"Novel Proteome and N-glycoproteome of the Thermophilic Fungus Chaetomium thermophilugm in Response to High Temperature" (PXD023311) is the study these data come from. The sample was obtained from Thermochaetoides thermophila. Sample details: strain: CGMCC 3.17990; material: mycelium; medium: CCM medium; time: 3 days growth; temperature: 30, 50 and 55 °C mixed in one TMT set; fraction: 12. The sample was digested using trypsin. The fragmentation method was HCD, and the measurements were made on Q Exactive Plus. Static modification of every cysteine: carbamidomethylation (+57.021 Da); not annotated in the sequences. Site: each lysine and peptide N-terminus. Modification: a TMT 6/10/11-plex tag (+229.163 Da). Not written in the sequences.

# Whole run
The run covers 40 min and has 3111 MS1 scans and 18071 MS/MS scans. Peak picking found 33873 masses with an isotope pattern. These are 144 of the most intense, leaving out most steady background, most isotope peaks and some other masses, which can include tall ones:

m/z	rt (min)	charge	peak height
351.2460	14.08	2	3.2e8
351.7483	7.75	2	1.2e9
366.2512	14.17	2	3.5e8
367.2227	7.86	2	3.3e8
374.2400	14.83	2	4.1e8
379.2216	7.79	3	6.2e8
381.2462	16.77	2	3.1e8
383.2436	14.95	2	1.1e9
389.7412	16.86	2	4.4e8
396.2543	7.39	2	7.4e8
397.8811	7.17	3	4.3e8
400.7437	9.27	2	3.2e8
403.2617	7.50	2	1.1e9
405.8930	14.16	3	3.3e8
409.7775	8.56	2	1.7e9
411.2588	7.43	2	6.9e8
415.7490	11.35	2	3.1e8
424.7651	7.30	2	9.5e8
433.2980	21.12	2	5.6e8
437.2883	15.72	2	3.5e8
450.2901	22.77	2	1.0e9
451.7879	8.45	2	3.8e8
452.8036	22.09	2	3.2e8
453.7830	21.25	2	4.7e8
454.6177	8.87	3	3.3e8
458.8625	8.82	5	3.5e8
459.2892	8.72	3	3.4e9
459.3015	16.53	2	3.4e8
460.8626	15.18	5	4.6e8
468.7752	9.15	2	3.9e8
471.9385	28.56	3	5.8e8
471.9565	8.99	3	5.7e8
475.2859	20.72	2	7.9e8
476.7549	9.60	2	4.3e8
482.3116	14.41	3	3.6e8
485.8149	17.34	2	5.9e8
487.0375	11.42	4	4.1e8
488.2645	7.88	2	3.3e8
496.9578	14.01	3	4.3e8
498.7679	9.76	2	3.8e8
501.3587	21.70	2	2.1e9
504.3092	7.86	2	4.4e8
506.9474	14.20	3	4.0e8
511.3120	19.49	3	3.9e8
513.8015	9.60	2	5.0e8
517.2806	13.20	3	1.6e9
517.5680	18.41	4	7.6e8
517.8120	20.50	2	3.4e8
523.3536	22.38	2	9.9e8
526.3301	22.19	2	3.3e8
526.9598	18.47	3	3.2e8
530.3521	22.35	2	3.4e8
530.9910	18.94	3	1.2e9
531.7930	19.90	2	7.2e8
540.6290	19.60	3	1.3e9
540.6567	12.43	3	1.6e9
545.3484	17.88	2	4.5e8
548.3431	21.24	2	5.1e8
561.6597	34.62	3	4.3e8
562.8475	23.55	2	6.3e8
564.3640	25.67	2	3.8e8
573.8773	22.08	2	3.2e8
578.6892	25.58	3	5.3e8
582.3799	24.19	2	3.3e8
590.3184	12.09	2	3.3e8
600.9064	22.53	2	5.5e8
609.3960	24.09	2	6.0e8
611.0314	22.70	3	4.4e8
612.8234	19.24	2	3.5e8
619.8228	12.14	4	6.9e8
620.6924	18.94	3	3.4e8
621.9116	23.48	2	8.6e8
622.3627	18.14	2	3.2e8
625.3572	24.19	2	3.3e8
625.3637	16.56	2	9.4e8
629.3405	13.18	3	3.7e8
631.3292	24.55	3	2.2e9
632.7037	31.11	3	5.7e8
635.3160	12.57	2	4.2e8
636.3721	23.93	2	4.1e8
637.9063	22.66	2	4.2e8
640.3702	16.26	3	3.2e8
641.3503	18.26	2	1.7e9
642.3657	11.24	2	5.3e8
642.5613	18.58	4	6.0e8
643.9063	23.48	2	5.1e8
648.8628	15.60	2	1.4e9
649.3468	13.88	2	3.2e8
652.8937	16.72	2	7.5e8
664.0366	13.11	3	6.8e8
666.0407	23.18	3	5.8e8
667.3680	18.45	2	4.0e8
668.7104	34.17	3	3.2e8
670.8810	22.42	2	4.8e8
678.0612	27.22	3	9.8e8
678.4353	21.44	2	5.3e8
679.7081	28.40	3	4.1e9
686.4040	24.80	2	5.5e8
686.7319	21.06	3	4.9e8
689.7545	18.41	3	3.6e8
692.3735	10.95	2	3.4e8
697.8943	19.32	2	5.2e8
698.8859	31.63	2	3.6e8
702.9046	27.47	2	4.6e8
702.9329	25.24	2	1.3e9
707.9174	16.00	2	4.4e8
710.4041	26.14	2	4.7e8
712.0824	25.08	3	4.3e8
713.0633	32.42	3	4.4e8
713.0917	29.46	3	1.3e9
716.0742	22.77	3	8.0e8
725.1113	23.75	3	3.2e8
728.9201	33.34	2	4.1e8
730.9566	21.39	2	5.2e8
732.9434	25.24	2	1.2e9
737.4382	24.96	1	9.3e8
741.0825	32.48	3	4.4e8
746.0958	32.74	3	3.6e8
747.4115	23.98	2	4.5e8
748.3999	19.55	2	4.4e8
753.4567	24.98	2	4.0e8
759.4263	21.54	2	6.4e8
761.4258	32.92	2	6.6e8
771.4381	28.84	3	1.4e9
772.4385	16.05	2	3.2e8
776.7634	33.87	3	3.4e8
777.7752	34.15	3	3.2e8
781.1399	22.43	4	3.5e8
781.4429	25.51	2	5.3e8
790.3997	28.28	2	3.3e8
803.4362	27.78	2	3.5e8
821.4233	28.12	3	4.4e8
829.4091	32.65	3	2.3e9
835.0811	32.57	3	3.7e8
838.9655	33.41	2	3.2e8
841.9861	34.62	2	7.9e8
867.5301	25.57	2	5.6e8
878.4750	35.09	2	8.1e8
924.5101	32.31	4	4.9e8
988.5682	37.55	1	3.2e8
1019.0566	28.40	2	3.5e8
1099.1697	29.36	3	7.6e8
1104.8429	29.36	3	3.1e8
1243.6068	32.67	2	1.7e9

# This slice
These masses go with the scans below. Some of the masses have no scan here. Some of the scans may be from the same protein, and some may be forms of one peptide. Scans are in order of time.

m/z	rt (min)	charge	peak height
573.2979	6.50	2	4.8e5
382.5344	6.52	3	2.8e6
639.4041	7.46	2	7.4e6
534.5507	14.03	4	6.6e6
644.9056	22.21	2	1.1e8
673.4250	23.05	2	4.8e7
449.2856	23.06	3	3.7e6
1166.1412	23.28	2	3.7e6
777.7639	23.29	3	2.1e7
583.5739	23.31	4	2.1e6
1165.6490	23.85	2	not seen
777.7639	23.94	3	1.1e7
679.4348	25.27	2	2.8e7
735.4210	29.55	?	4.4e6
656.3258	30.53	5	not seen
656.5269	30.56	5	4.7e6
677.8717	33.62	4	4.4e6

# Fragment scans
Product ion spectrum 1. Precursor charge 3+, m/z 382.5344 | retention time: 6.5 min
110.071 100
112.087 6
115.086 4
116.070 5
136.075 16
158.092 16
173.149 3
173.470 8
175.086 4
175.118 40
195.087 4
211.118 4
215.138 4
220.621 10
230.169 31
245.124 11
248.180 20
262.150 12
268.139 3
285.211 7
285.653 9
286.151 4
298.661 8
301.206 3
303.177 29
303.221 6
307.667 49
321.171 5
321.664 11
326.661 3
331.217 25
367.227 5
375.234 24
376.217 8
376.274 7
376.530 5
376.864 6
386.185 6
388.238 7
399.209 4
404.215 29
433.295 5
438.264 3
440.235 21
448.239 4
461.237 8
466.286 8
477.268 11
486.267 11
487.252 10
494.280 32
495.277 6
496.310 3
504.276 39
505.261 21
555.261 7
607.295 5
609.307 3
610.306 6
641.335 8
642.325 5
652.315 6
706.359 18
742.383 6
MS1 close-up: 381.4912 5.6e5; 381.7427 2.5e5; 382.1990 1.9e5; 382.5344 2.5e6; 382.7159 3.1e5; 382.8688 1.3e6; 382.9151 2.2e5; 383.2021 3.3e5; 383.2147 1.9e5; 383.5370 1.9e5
Peak identities:
- y1 +R, 175.118
- y3 +GA, 303.177
- y4 +H, 440.235
- y4++, 220.621
- y5 +D, 555.261
- y6 +P, 652.315
- y6++, 326.661
- b1 +T, 331.217
- b2 +Y, 494.280
- b4 +PD, 706.359
- y1-NH3, 158.092
- y3-NH3, 286.151
- a1, 303.221
- a2, 466.286
- precursor-H2O+++, 376.530
- int(HG), 195.087
- imm(H), 110.071
- imm(R-NH3), 112.087
- imm(Y), 136.075
- tag ion, 230.169
- precursor-H2O+++ isotope, 376.864
Best hit: TYPDHGAR (prob. 0.99)
Protein: Protein ELYS (ELYS, G0S2G1, Chaetomium thermophilum)

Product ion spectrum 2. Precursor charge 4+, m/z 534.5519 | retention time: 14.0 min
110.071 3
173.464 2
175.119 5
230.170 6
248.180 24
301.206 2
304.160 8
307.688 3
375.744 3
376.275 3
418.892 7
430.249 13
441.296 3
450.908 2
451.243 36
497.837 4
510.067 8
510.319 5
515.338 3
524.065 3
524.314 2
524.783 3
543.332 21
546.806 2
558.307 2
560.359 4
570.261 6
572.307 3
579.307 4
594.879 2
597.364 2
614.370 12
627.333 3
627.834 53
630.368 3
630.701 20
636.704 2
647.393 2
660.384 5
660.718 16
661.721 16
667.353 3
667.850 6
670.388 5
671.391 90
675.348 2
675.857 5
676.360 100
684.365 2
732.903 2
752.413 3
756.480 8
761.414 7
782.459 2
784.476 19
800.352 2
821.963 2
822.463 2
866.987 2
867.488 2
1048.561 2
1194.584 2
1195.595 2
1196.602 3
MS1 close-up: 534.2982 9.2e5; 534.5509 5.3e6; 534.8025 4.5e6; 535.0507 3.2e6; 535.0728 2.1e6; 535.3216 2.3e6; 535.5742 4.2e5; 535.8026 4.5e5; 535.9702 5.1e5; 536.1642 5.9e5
Peak identities:
- y1 +R, 175.119
- y2 +E, 304.160
- y4 +HE, 570.261
- y6 +TE, 800.352
- y7++ +K, 579.307
- y8++ +P, 627.834
- y8+++, 418.892
- y9++ +P, 676.360
- y9+++, 451.243
- y10++ +L, 732.903
- y11++ +G, 761.414
- b1 +A, 301.206
- b2 +E, 430.249
- b3 +L, 543.332
- b4 +A, 614.370
- b5 +G, 671.391
- b6 +L, 784.476
- y9-H2O++, 667.353
- y9-NH3++, 667.850
- y11-H2O++, 752.413
- a3, 515.338
- a6, 756.480
- int(PPKTE), 782.459
- int(PKTEH), 822.463
- imm(H), 110.071
- tag ion, 230.170
Best hit: AELAGLPPKTEHEER (prob. 0.99)
Protein: Uncharacterized protein (CTHT_0055110, G0SBX2, Chaetomium thermophilum)

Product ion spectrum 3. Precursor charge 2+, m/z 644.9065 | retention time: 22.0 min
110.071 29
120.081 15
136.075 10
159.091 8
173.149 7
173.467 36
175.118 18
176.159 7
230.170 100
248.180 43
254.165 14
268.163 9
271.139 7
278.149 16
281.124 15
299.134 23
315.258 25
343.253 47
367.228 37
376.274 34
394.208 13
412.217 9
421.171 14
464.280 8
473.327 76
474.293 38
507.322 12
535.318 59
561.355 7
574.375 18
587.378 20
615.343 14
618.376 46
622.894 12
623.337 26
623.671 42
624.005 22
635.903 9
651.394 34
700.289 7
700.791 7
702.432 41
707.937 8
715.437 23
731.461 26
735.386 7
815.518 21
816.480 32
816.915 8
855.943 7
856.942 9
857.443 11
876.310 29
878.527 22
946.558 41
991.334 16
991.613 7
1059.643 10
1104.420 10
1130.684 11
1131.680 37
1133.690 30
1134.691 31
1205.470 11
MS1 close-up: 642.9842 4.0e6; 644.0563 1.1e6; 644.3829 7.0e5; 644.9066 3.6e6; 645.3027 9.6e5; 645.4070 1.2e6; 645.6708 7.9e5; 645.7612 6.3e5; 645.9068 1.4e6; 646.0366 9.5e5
Peak identities:
- y1 +K, 376.274
- y2 +P, 473.327
- y3 +T, 574.375
- y5 +GA, 702.432
- y6 +L, 815.518
- y7 +M, 946.558
- b1 +I, 343.253
- b2 +M, 474.293
- b3 +L, 587.378
- b5 +GA, 715.437
- b6 +T, 816.480
- a1, 315.258
- precursor-H2O++, 635.903
- tag ion, 230.170
Best hit: IMLGATPK (prob. 0.99)
Protein: Uncharacterized protein (CTHT_0026480, G0S6J9, Chaetomium thermophilum)

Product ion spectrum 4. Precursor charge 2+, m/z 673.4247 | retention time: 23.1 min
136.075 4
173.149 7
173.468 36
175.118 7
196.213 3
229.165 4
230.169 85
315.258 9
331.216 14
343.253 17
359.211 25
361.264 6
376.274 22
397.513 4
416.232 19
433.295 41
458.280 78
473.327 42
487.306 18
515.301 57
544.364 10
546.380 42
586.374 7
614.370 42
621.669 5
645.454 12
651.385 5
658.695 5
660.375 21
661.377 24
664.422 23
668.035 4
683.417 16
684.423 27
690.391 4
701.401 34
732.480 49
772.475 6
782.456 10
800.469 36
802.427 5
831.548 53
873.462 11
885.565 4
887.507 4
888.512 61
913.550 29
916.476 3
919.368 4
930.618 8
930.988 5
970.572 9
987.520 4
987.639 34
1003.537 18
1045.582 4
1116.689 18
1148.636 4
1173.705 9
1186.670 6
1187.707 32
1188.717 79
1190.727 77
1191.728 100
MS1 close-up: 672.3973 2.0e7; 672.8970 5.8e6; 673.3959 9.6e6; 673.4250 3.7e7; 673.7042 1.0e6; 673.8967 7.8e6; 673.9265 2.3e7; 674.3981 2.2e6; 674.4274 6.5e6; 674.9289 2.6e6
Peak identities:
- y1 +K, 376.274
- y2 +G, 433.295
- y3 +L, 546.380
- y4 +V, 645.454
- y5 +S, 732.480
- y6 +V, 831.548
- y7 +V, 930.618
- y8 +G, 987.639
- b1 +E, 359.211
- b2 +G, 416.232
- b3 +V, 515.301
- b4 +V, 614.370
- b5 +S, 701.401
- b6 +V, 800.469
- b7 +L, 913.550
- b8 +G, 970.572
- b6-H2O, 782.456
- a1, 331.216
- a3, 487.306
- a4, 586.374
- a6, 772.475
- precursor-H2O++, 664.422
- tag ion, 230.169
Best hit: EGVVSVLGK (prob. 0.99)
Protein: Pre-mRNA-processing factor 19 (CTHT_0072540, G0SFY0, Chaetomium thermophilum)

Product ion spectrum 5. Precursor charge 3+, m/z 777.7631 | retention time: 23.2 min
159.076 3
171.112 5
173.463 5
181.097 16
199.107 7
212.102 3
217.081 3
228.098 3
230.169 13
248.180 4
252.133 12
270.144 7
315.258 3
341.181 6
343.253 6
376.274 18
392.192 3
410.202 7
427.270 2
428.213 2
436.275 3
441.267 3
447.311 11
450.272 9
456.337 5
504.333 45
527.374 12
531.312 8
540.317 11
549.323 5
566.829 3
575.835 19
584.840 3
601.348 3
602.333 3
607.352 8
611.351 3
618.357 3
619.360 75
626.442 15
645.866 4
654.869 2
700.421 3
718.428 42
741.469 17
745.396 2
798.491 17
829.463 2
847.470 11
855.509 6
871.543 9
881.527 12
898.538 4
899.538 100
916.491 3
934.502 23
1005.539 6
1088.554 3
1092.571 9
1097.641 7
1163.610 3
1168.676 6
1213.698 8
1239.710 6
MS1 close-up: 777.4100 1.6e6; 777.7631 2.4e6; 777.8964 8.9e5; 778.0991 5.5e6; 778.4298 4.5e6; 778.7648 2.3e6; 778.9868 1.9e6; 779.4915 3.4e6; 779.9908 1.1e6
Peak identities:
- y1 +K, 376.274
- y2 +A, 447.311
- y3 +G, 504.333
- y4 +N(+0.98), 619.360
- y5 +V, 718.428
- y6 +E, 847.470
- y7 +S, 934.502
- y8 +A, 1005.539
- y9 +S, 1092.571
- y10 +A, 1163.610
- b1 +L, 343.253
- b2 +L, 456.337
- b3 +A, 527.374
- b4 +V, 626.442
- b5 +D, 741.469
- b6 +G, 798.491
- b7 +T, 899.538
- b9 +PT, 1097.641
- b10 +A, 1168.676
- b11 +A, 1239.710
- y4-H2O, 601.348
- y4-NH3, 602.333
- y6-H2O, 829.463
- y7-H2O, 916.491
- b7-H2O, 881.527
- a1, 315.258
- a7, 871.543
- int(GT), 159.076
- int(AV), 171.112
- int(TP-H2O), 181.097
- int(TP), 199.107
- int(SE), 217.081
- int(PTA-H2O), 252.133
- int(PTA), 270.144
- int(PTAA), 341.181
- int(PTAAS), 428.213
- tag ion, 230.169
Best hit: LLAVDGTPTAASASEVN(+0.98)GAK (prob. 0.99)
Protein: PWWP domain-containing protein (CTHT_0009460, G0S0B8, Chaetomium thermophilum)

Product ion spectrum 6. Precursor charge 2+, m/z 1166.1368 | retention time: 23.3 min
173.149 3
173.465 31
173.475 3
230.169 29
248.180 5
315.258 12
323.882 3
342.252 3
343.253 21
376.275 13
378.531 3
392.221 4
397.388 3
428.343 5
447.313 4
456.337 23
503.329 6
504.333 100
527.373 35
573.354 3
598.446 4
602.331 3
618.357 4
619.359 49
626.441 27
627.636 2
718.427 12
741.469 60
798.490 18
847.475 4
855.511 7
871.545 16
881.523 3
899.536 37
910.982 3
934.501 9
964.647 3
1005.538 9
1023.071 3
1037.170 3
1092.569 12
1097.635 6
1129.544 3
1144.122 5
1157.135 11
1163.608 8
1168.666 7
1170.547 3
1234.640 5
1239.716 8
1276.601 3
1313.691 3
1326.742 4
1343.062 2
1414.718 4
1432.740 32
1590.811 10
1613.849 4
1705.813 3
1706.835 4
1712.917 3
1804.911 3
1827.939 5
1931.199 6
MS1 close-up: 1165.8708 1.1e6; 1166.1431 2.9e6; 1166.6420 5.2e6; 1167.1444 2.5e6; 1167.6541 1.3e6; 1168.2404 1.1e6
Same neutral mass as scan 5, at another charge and at about the same time. The peaks in common include that scan's y3, y4, y5, y6, y7, y8, y9 and y10.
Peak identities:
- y1 +K, 376.275
- y2 +A, 447.313
- y3 +G, 504.333
- y4 +N(+0.98), 619.359
- y5 +V, 718.427
- y6 +E, 847.475
- y7 +S, 934.501
- y8 +A, 1005.538
- y9 +S, 1092.569
- y10 +A, 1163.608
- y11 +A, 1234.640
- y13 +PT, 1432.740
- y15 +GT, 1590.811
- y17 +VD, 1804.911
- b1 +L, 343.253
- b2 +L, 456.337
- b3 +A, 527.373
- b4 +V, 626.441
- b5 +D, 741.469
- b6 +G, 798.490
- b7 +T, 899.536
- b9 +PT, 1097.635
- b10 +A, 1168.666
- b11 +A, 1239.716
- b12 +S, 1326.742
- b15 +ASE, 1613.849
- b16 +V, 1712.917
- b17 +N(+0.98), 1827.939
- y4-NH3, 602.331
- b7-H2O, 881.523
- a1, 315.258
- a2, 428.343
- a4, 598.446
- a7, 871.545
- precursor-H2O++, 1157.135
- tag ion, 230.169
Best hit: LLAVDGTPTAASASEVN(+0.98)GAK (prob. 0.99)
Protein: PWWP domain-containing protein (CTHT_0009460, G0S0B8, Chaetomium thermophilum)

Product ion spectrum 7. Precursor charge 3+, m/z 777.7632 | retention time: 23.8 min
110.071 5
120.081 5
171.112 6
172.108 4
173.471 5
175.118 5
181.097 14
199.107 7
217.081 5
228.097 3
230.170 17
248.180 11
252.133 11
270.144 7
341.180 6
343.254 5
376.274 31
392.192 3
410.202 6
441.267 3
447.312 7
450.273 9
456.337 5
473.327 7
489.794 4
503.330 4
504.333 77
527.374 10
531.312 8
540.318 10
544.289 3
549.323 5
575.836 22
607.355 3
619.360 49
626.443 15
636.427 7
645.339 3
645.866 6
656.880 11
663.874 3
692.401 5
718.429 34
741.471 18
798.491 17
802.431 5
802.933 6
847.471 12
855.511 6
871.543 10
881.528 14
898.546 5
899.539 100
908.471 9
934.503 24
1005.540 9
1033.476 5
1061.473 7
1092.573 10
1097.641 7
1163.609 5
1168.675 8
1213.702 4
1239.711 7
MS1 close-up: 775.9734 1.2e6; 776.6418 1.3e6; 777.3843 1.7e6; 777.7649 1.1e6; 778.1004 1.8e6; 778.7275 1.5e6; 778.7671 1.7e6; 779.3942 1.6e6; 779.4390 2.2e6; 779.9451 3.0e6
Same precursor as scan 5. Recurring here: that scan's y3, y4, y5, y6, y7, y8, y9 and y10.
Peak identities:
- y1 +K, 376.274
- y2 +A, 447.312
- y3 +G, 504.333
- y4 +N(+0.98), 619.360
- y5 +V, 718.429
- y6 +E, 847.471
- y7 +S, 934.503
- y8 +A, 1005.540
- y9 +S, 1092.573
- y10 +A, 1163.609
- b1 +L, 343.254
- b2 +L, 456.337
- b3 +A, 527.374
- b4 +V, 626.443
- b5 +D, 741.471
- b6 +G, 798.491
- b7 +T, 899.539
- b9 +PT, 1097.641
- b10 +A, 1168.675
- b11 +A, 1239.711
- b7-H2O, 881.528
- a7, 871.543
- int(AV), 171.112
- int(TP-H2O), 181.097
- int(TP), 199.107
- int(SE), 217.081
- int(PTA-H2O), 252.133
- int(PTA), 270.144
- int(PTAA), 341.180
- tag ion, 230.170
Best hit: LLAVDGTPTAASASEVN(+0.98)GAK (prob. 0.99)
Protein: PWWP domain-containing protein (CTHT_0009460, G0S0B8, Chaetomium thermophilum)

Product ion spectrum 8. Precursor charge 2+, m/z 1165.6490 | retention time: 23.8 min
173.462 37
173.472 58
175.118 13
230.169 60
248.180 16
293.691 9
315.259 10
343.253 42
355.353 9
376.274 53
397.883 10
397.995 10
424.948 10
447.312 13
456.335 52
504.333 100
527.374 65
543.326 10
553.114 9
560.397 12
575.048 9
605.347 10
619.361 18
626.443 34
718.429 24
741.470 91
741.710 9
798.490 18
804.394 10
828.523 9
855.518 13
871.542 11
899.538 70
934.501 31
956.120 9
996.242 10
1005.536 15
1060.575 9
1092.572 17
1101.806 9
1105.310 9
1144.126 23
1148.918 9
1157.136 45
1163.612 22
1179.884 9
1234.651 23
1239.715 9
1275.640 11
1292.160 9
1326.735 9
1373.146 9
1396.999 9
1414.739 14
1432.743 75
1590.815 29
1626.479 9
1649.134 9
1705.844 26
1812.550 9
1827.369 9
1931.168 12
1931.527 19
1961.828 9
Compared with scan 6, the neutral mass is about 0.98 Da lighter. Recurring here: scan 6's b5, b6, b7, b11, b12, y1, y2 and y3.
Peak identities:
- y1 +K, 376.274
- y2 +A, 447.312
- y3 +G, 504.333
- b1 +L, 343.253
- b2 +L, 456.335
- b3 +A, 527.374
- b4 +V, 626.443
- b5 +D, 741.470
- b6 +G, 798.490
- b7 +T, 899.538
- b11, 1239.715
- b12 +S, 1326.735
- y13-NH3, 1414.739
- a1, 315.259
- a7, 871.542
- precursor-NH3++, 1157.136
- tag ion, 230.169
Best hit: LLAVDGTPTAASASEVNGAK (prob. 0.99)
Protein: PWWP domain-containing protein (CTHT_0009460, G0S0B8, Chaetomium thermophilum)

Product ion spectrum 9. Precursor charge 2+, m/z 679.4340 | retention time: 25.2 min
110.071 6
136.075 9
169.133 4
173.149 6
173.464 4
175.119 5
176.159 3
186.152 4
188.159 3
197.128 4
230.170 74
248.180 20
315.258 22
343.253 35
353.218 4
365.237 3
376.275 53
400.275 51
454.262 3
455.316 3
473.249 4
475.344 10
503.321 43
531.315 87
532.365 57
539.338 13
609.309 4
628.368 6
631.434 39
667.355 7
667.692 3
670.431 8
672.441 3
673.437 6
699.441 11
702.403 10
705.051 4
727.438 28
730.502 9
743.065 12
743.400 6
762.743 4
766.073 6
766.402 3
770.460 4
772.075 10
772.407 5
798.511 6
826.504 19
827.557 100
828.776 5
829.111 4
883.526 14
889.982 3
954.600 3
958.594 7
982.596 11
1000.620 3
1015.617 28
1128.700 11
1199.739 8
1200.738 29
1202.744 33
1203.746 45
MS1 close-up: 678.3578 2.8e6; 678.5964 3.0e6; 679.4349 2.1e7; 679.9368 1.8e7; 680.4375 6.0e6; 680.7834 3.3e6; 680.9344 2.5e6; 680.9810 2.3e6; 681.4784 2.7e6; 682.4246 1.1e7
Peak identities:
- y1 +K, 376.275
- y2 +V, 475.344
- y3 +G, 532.365
- y4 +V, 631.434
- y5 +V, 730.502
- y6 +P, 827.557
- y7 +M, 958.594
- y8 +G, 1015.617
- b1 +L, 343.253
- b2 +G, 400.275
- b3 +M, 531.315
- b4 +P, 628.368
- b5 +V, 727.438
- b6 +V, 826.504
- b7 +G, 883.526
- b8 +V, 982.596
- a1, 315.258
- a3, 503.321
- a5, 699.441
- a6, 798.511
- a8, 954.600
- precursor-H2O++, 670.431
- int(PV-CO), 169.133
- int(PV), 197.128
- int(PVVG), 353.218
- tag ion, 230.170
Best hit: LGMPVVGVK (prob. 0.99)
Protein: Pre-mRNA-processing factor 19 (CTHT_0072540, G0SFY0, Chaetomium thermophilum)

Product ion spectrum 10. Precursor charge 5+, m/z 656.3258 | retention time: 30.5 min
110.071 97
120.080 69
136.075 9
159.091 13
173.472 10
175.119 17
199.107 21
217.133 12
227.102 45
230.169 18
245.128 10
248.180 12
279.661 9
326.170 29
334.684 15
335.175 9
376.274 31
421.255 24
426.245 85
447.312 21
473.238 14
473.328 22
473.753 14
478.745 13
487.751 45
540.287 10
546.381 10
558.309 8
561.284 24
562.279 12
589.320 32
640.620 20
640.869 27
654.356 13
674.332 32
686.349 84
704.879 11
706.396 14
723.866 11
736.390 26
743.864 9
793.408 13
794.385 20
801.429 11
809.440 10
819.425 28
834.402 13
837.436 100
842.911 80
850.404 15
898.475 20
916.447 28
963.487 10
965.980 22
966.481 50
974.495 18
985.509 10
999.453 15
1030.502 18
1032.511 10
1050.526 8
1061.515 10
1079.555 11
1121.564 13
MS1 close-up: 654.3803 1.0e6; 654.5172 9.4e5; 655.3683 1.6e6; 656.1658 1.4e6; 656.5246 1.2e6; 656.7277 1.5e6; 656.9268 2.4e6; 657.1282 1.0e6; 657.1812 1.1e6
Peak identities:
- y1 +R, 175.119
- y3 +FV, 421.255
- y4 +H, 558.309
- y4++, 279.661
- y8, 1061.515
- y11++ +GPR, 686.349
- y12++ +D, 743.864
- y13++ +T, 794.385
- y14++ +P, 842.911
- y14+++, 562.279
- y15++ +F, 916.447
- y16++ +V, 965.980
- y17++ +E, 1030.502
- b3 +MLD, 589.320
- b4 +F, 736.390
- b5 +T, 837.436
- b6 +H, 974.495
- b6++, 487.751
- b7 +F, 1121.564
- b7++, 561.284
- b9++ +PE, 674.332
- b10++ +V, 723.866
- y5-NH3++, 335.175
- y14-NH3++, 834.402
- b5-H2O, 819.425
- b6-H2O++, 478.745
- a5, 809.440
- int(PT), 199.107
- int(FP-CO), 217.133
- int(PE), 227.102
- int(FP), 245.128
- int(PEV), 326.170
- int(FPEV), 473.238
- imm(H), 110.071
- imm(F), 120.080
- imm(Y), 136.075
- tag ion, 230.169
- y16++ isotope, 966.481
Best hit: MLDFTHFPEVFPTDGPRPYDQHFVR (prob. 0.99)
Protein: Protein ELYS (ELYS, G0S2G1, Chaetomium thermophilum)

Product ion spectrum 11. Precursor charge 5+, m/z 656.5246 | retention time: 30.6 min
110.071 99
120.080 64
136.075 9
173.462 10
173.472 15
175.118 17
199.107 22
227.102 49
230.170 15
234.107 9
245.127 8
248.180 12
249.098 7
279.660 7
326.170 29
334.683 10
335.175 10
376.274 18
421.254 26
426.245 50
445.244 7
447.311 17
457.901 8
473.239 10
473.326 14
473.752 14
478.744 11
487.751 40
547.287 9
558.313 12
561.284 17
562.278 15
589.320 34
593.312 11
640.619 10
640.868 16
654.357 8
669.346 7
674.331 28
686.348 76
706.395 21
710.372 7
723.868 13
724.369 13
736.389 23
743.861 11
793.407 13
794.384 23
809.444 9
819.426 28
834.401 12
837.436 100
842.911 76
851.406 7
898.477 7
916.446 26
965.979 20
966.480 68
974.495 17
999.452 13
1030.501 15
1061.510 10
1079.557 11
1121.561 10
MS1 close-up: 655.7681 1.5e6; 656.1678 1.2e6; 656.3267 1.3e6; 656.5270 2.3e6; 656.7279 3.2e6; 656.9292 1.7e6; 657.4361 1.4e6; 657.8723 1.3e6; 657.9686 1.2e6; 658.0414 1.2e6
Peak identities:
- y1 +R, 175.118
- y3 +FV, 421.254
- y4 +H, 558.313
- y4++, 279.660
- y8, 1061.510
- y11++ +GPR, 686.348
- y11+++, 457.901
- y12++ +D, 743.861
- y13++ +T, 794.384
- y14++ +P, 842.911
- y14+++, 562.278
- y15++ +F, 916.446
- y16++ +V, 965.979
- y17++ +E, 1030.501
- b3 +MLD, 589.320
- b4 +F, 736.389
- b5 +T, 837.436
- b6 +H, 974.495
- b6++, 487.751
- b7 +F, 1121.561
- b7++, 561.284
- b9++ +PE, 674.331
- b10++ +V, 723.868
- y5-NH3, 669.346
- y5-NH3++, 335.175
- y14-NH3++, 834.401
- b5-H2O, 819.426
- b6-H2O++, 478.744
- a5, 809.444
- int(PT), 199.107
- int(PE), 227.102
- int(FP), 245.127
- int(PEV), 326.170
- int(VFPT), 445.244
- int(FPEV), 473.239
- imm(H), 110.071
- imm(F), 120.080
- imm(Y), 136.075
- tag ion, 230.170
- b10++ isotope, 724.369
- y16++ isotope, 966.480
Best hit: MLDFTHFPEVFPTDGPRPYDQHFVR with an M+1 precursor (prob. 0.99)
Protein: Protein ELYS (ELYS, G0S2G1, Chaetomium thermophilum)

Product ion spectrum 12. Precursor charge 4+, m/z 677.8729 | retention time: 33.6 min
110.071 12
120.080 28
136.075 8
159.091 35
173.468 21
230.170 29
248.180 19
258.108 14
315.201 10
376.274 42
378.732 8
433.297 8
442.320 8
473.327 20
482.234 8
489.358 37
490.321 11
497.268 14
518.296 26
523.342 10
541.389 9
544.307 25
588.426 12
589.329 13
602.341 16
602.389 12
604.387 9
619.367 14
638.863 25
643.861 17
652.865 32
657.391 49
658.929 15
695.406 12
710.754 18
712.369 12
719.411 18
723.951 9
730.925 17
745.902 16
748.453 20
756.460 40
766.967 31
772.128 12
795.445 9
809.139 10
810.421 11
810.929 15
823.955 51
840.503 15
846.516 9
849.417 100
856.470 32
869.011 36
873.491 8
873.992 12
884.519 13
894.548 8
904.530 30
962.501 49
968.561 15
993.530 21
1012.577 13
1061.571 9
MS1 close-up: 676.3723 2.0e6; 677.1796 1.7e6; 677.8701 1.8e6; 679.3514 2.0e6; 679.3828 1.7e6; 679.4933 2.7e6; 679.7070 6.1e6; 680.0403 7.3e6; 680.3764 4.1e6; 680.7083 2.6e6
Peak identities:
- y1 +K, 376.274
- y2 +L, 489.358
- y3 +D, 604.387
- y4 +D, 719.411
- y5 +H, 856.470
- y6 +H, 993.530
- y6++, 497.268
- y8++ +AL, 589.329
- y9++ +V, 638.863
- y10++ +L, 695.406
- y11++ +A, 730.925
- y12++ +E, 795.445
- y13++ +G, 823.955
- y14++ +V, 873.491
- b2 +FI, 490.321
- b3 +E, 619.367
- b5 +N(+0.98)D, 849.417
- b6 +I, 962.501
- b7 +V, 1061.571
- int(GEA), 258.108
- imm(H), 110.071
- imm(F), 120.080
- tag ion, 230.170
- y14++ isotope, 873.992
Best hit: FIEN(+0.98)DIVGEALVALHHDDLK with an M+1 precursor (prob. 0.90)
Protein: Uncharacterized protein (CTHT_0026480, G0S6J9, Chaetomium thermophilum)

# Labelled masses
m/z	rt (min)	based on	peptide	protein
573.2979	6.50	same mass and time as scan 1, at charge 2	TYPDHGAR	ELYS
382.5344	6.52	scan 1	TYPDHGAR	ELYS
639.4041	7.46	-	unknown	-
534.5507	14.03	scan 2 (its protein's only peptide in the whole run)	AELAGLPPKTEHEER	Uncharacterized protein (G0SBX2) (rests on one peptide)
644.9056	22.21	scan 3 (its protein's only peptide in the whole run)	IMLGATPK	Uncharacterized protein (G0S6J9) (rests on one peptide)
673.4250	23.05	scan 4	EGVVSVLGK	Pre-mRNA-processing factor 19 (G0SFY0)
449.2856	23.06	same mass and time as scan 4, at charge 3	EGVVSVLGK	Pre-mRNA-processing factor 19 (G0SFY0)
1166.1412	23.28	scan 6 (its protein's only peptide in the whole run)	LLAVDGTPTAASASEVN(+0.98)GAK	PWWP domain-containing protein (G0S0B8) (rests on one peptide)
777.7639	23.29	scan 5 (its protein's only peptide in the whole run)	LLAVDGTPTAASASEVN(+0.98)GAK	PWWP domain-containing protein (G0S0B8) (rests on one peptide)
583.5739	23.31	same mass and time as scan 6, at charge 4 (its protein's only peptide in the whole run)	LLAVDGTPTAASASEVN(+0.98)GAK	PWWP domain-containing protein (G0S0B8) (rests on one peptide)
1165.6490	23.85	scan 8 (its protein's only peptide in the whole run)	LLAVDGTPTAASASEVNGAK	PWWP domain-containing protein (G0S0B8) (rests on one peptide)
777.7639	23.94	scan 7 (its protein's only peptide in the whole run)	LLAVDGTPTAASASEVN(+0.98)GAK	PWWP domain-containing protein (G0S0B8) (rests on one peptide)
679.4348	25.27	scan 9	LGMPVVGVK	Pre-mRNA-processing factor 19 (G0SFY0)
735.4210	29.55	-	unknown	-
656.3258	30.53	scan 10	MLDFTHFPEVFPTDGPRPYDQHFVR	ELYS
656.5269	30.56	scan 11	MLDFTHFPEVFPTDGPRPYDQHFVR with an M+1 precursor	ELYS
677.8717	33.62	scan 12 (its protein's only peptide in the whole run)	FIEN(+0.98)DIVGEALVALHHDDLK with an M+1 precursor	Uncharacterized protein (G0S6J9) (rests on one peptide)

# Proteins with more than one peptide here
- Scans 1, 10 and 11: 2 peptides of Protein ELYS (ELYS, G0S2G1, Chaetomium thermophilum). These scans cover residues 1-25 and 206-213 of its 299 residues.
- Scans 3 and 12: 2 peptides of Uncharacterized protein (CTHT_0026480, G0S6J9, Chaetomium thermophilum). These scans cover residues 88-107 and 238-245 of its 481 residues.
- Scans 4 and 9: 2 peptides of Pre-mRNA-processing factor 19 (CTHT_0072540, G0SFY0, Chaetomium thermophilum). These scans cover residues 447-455 and 469-477 of its 480 residues.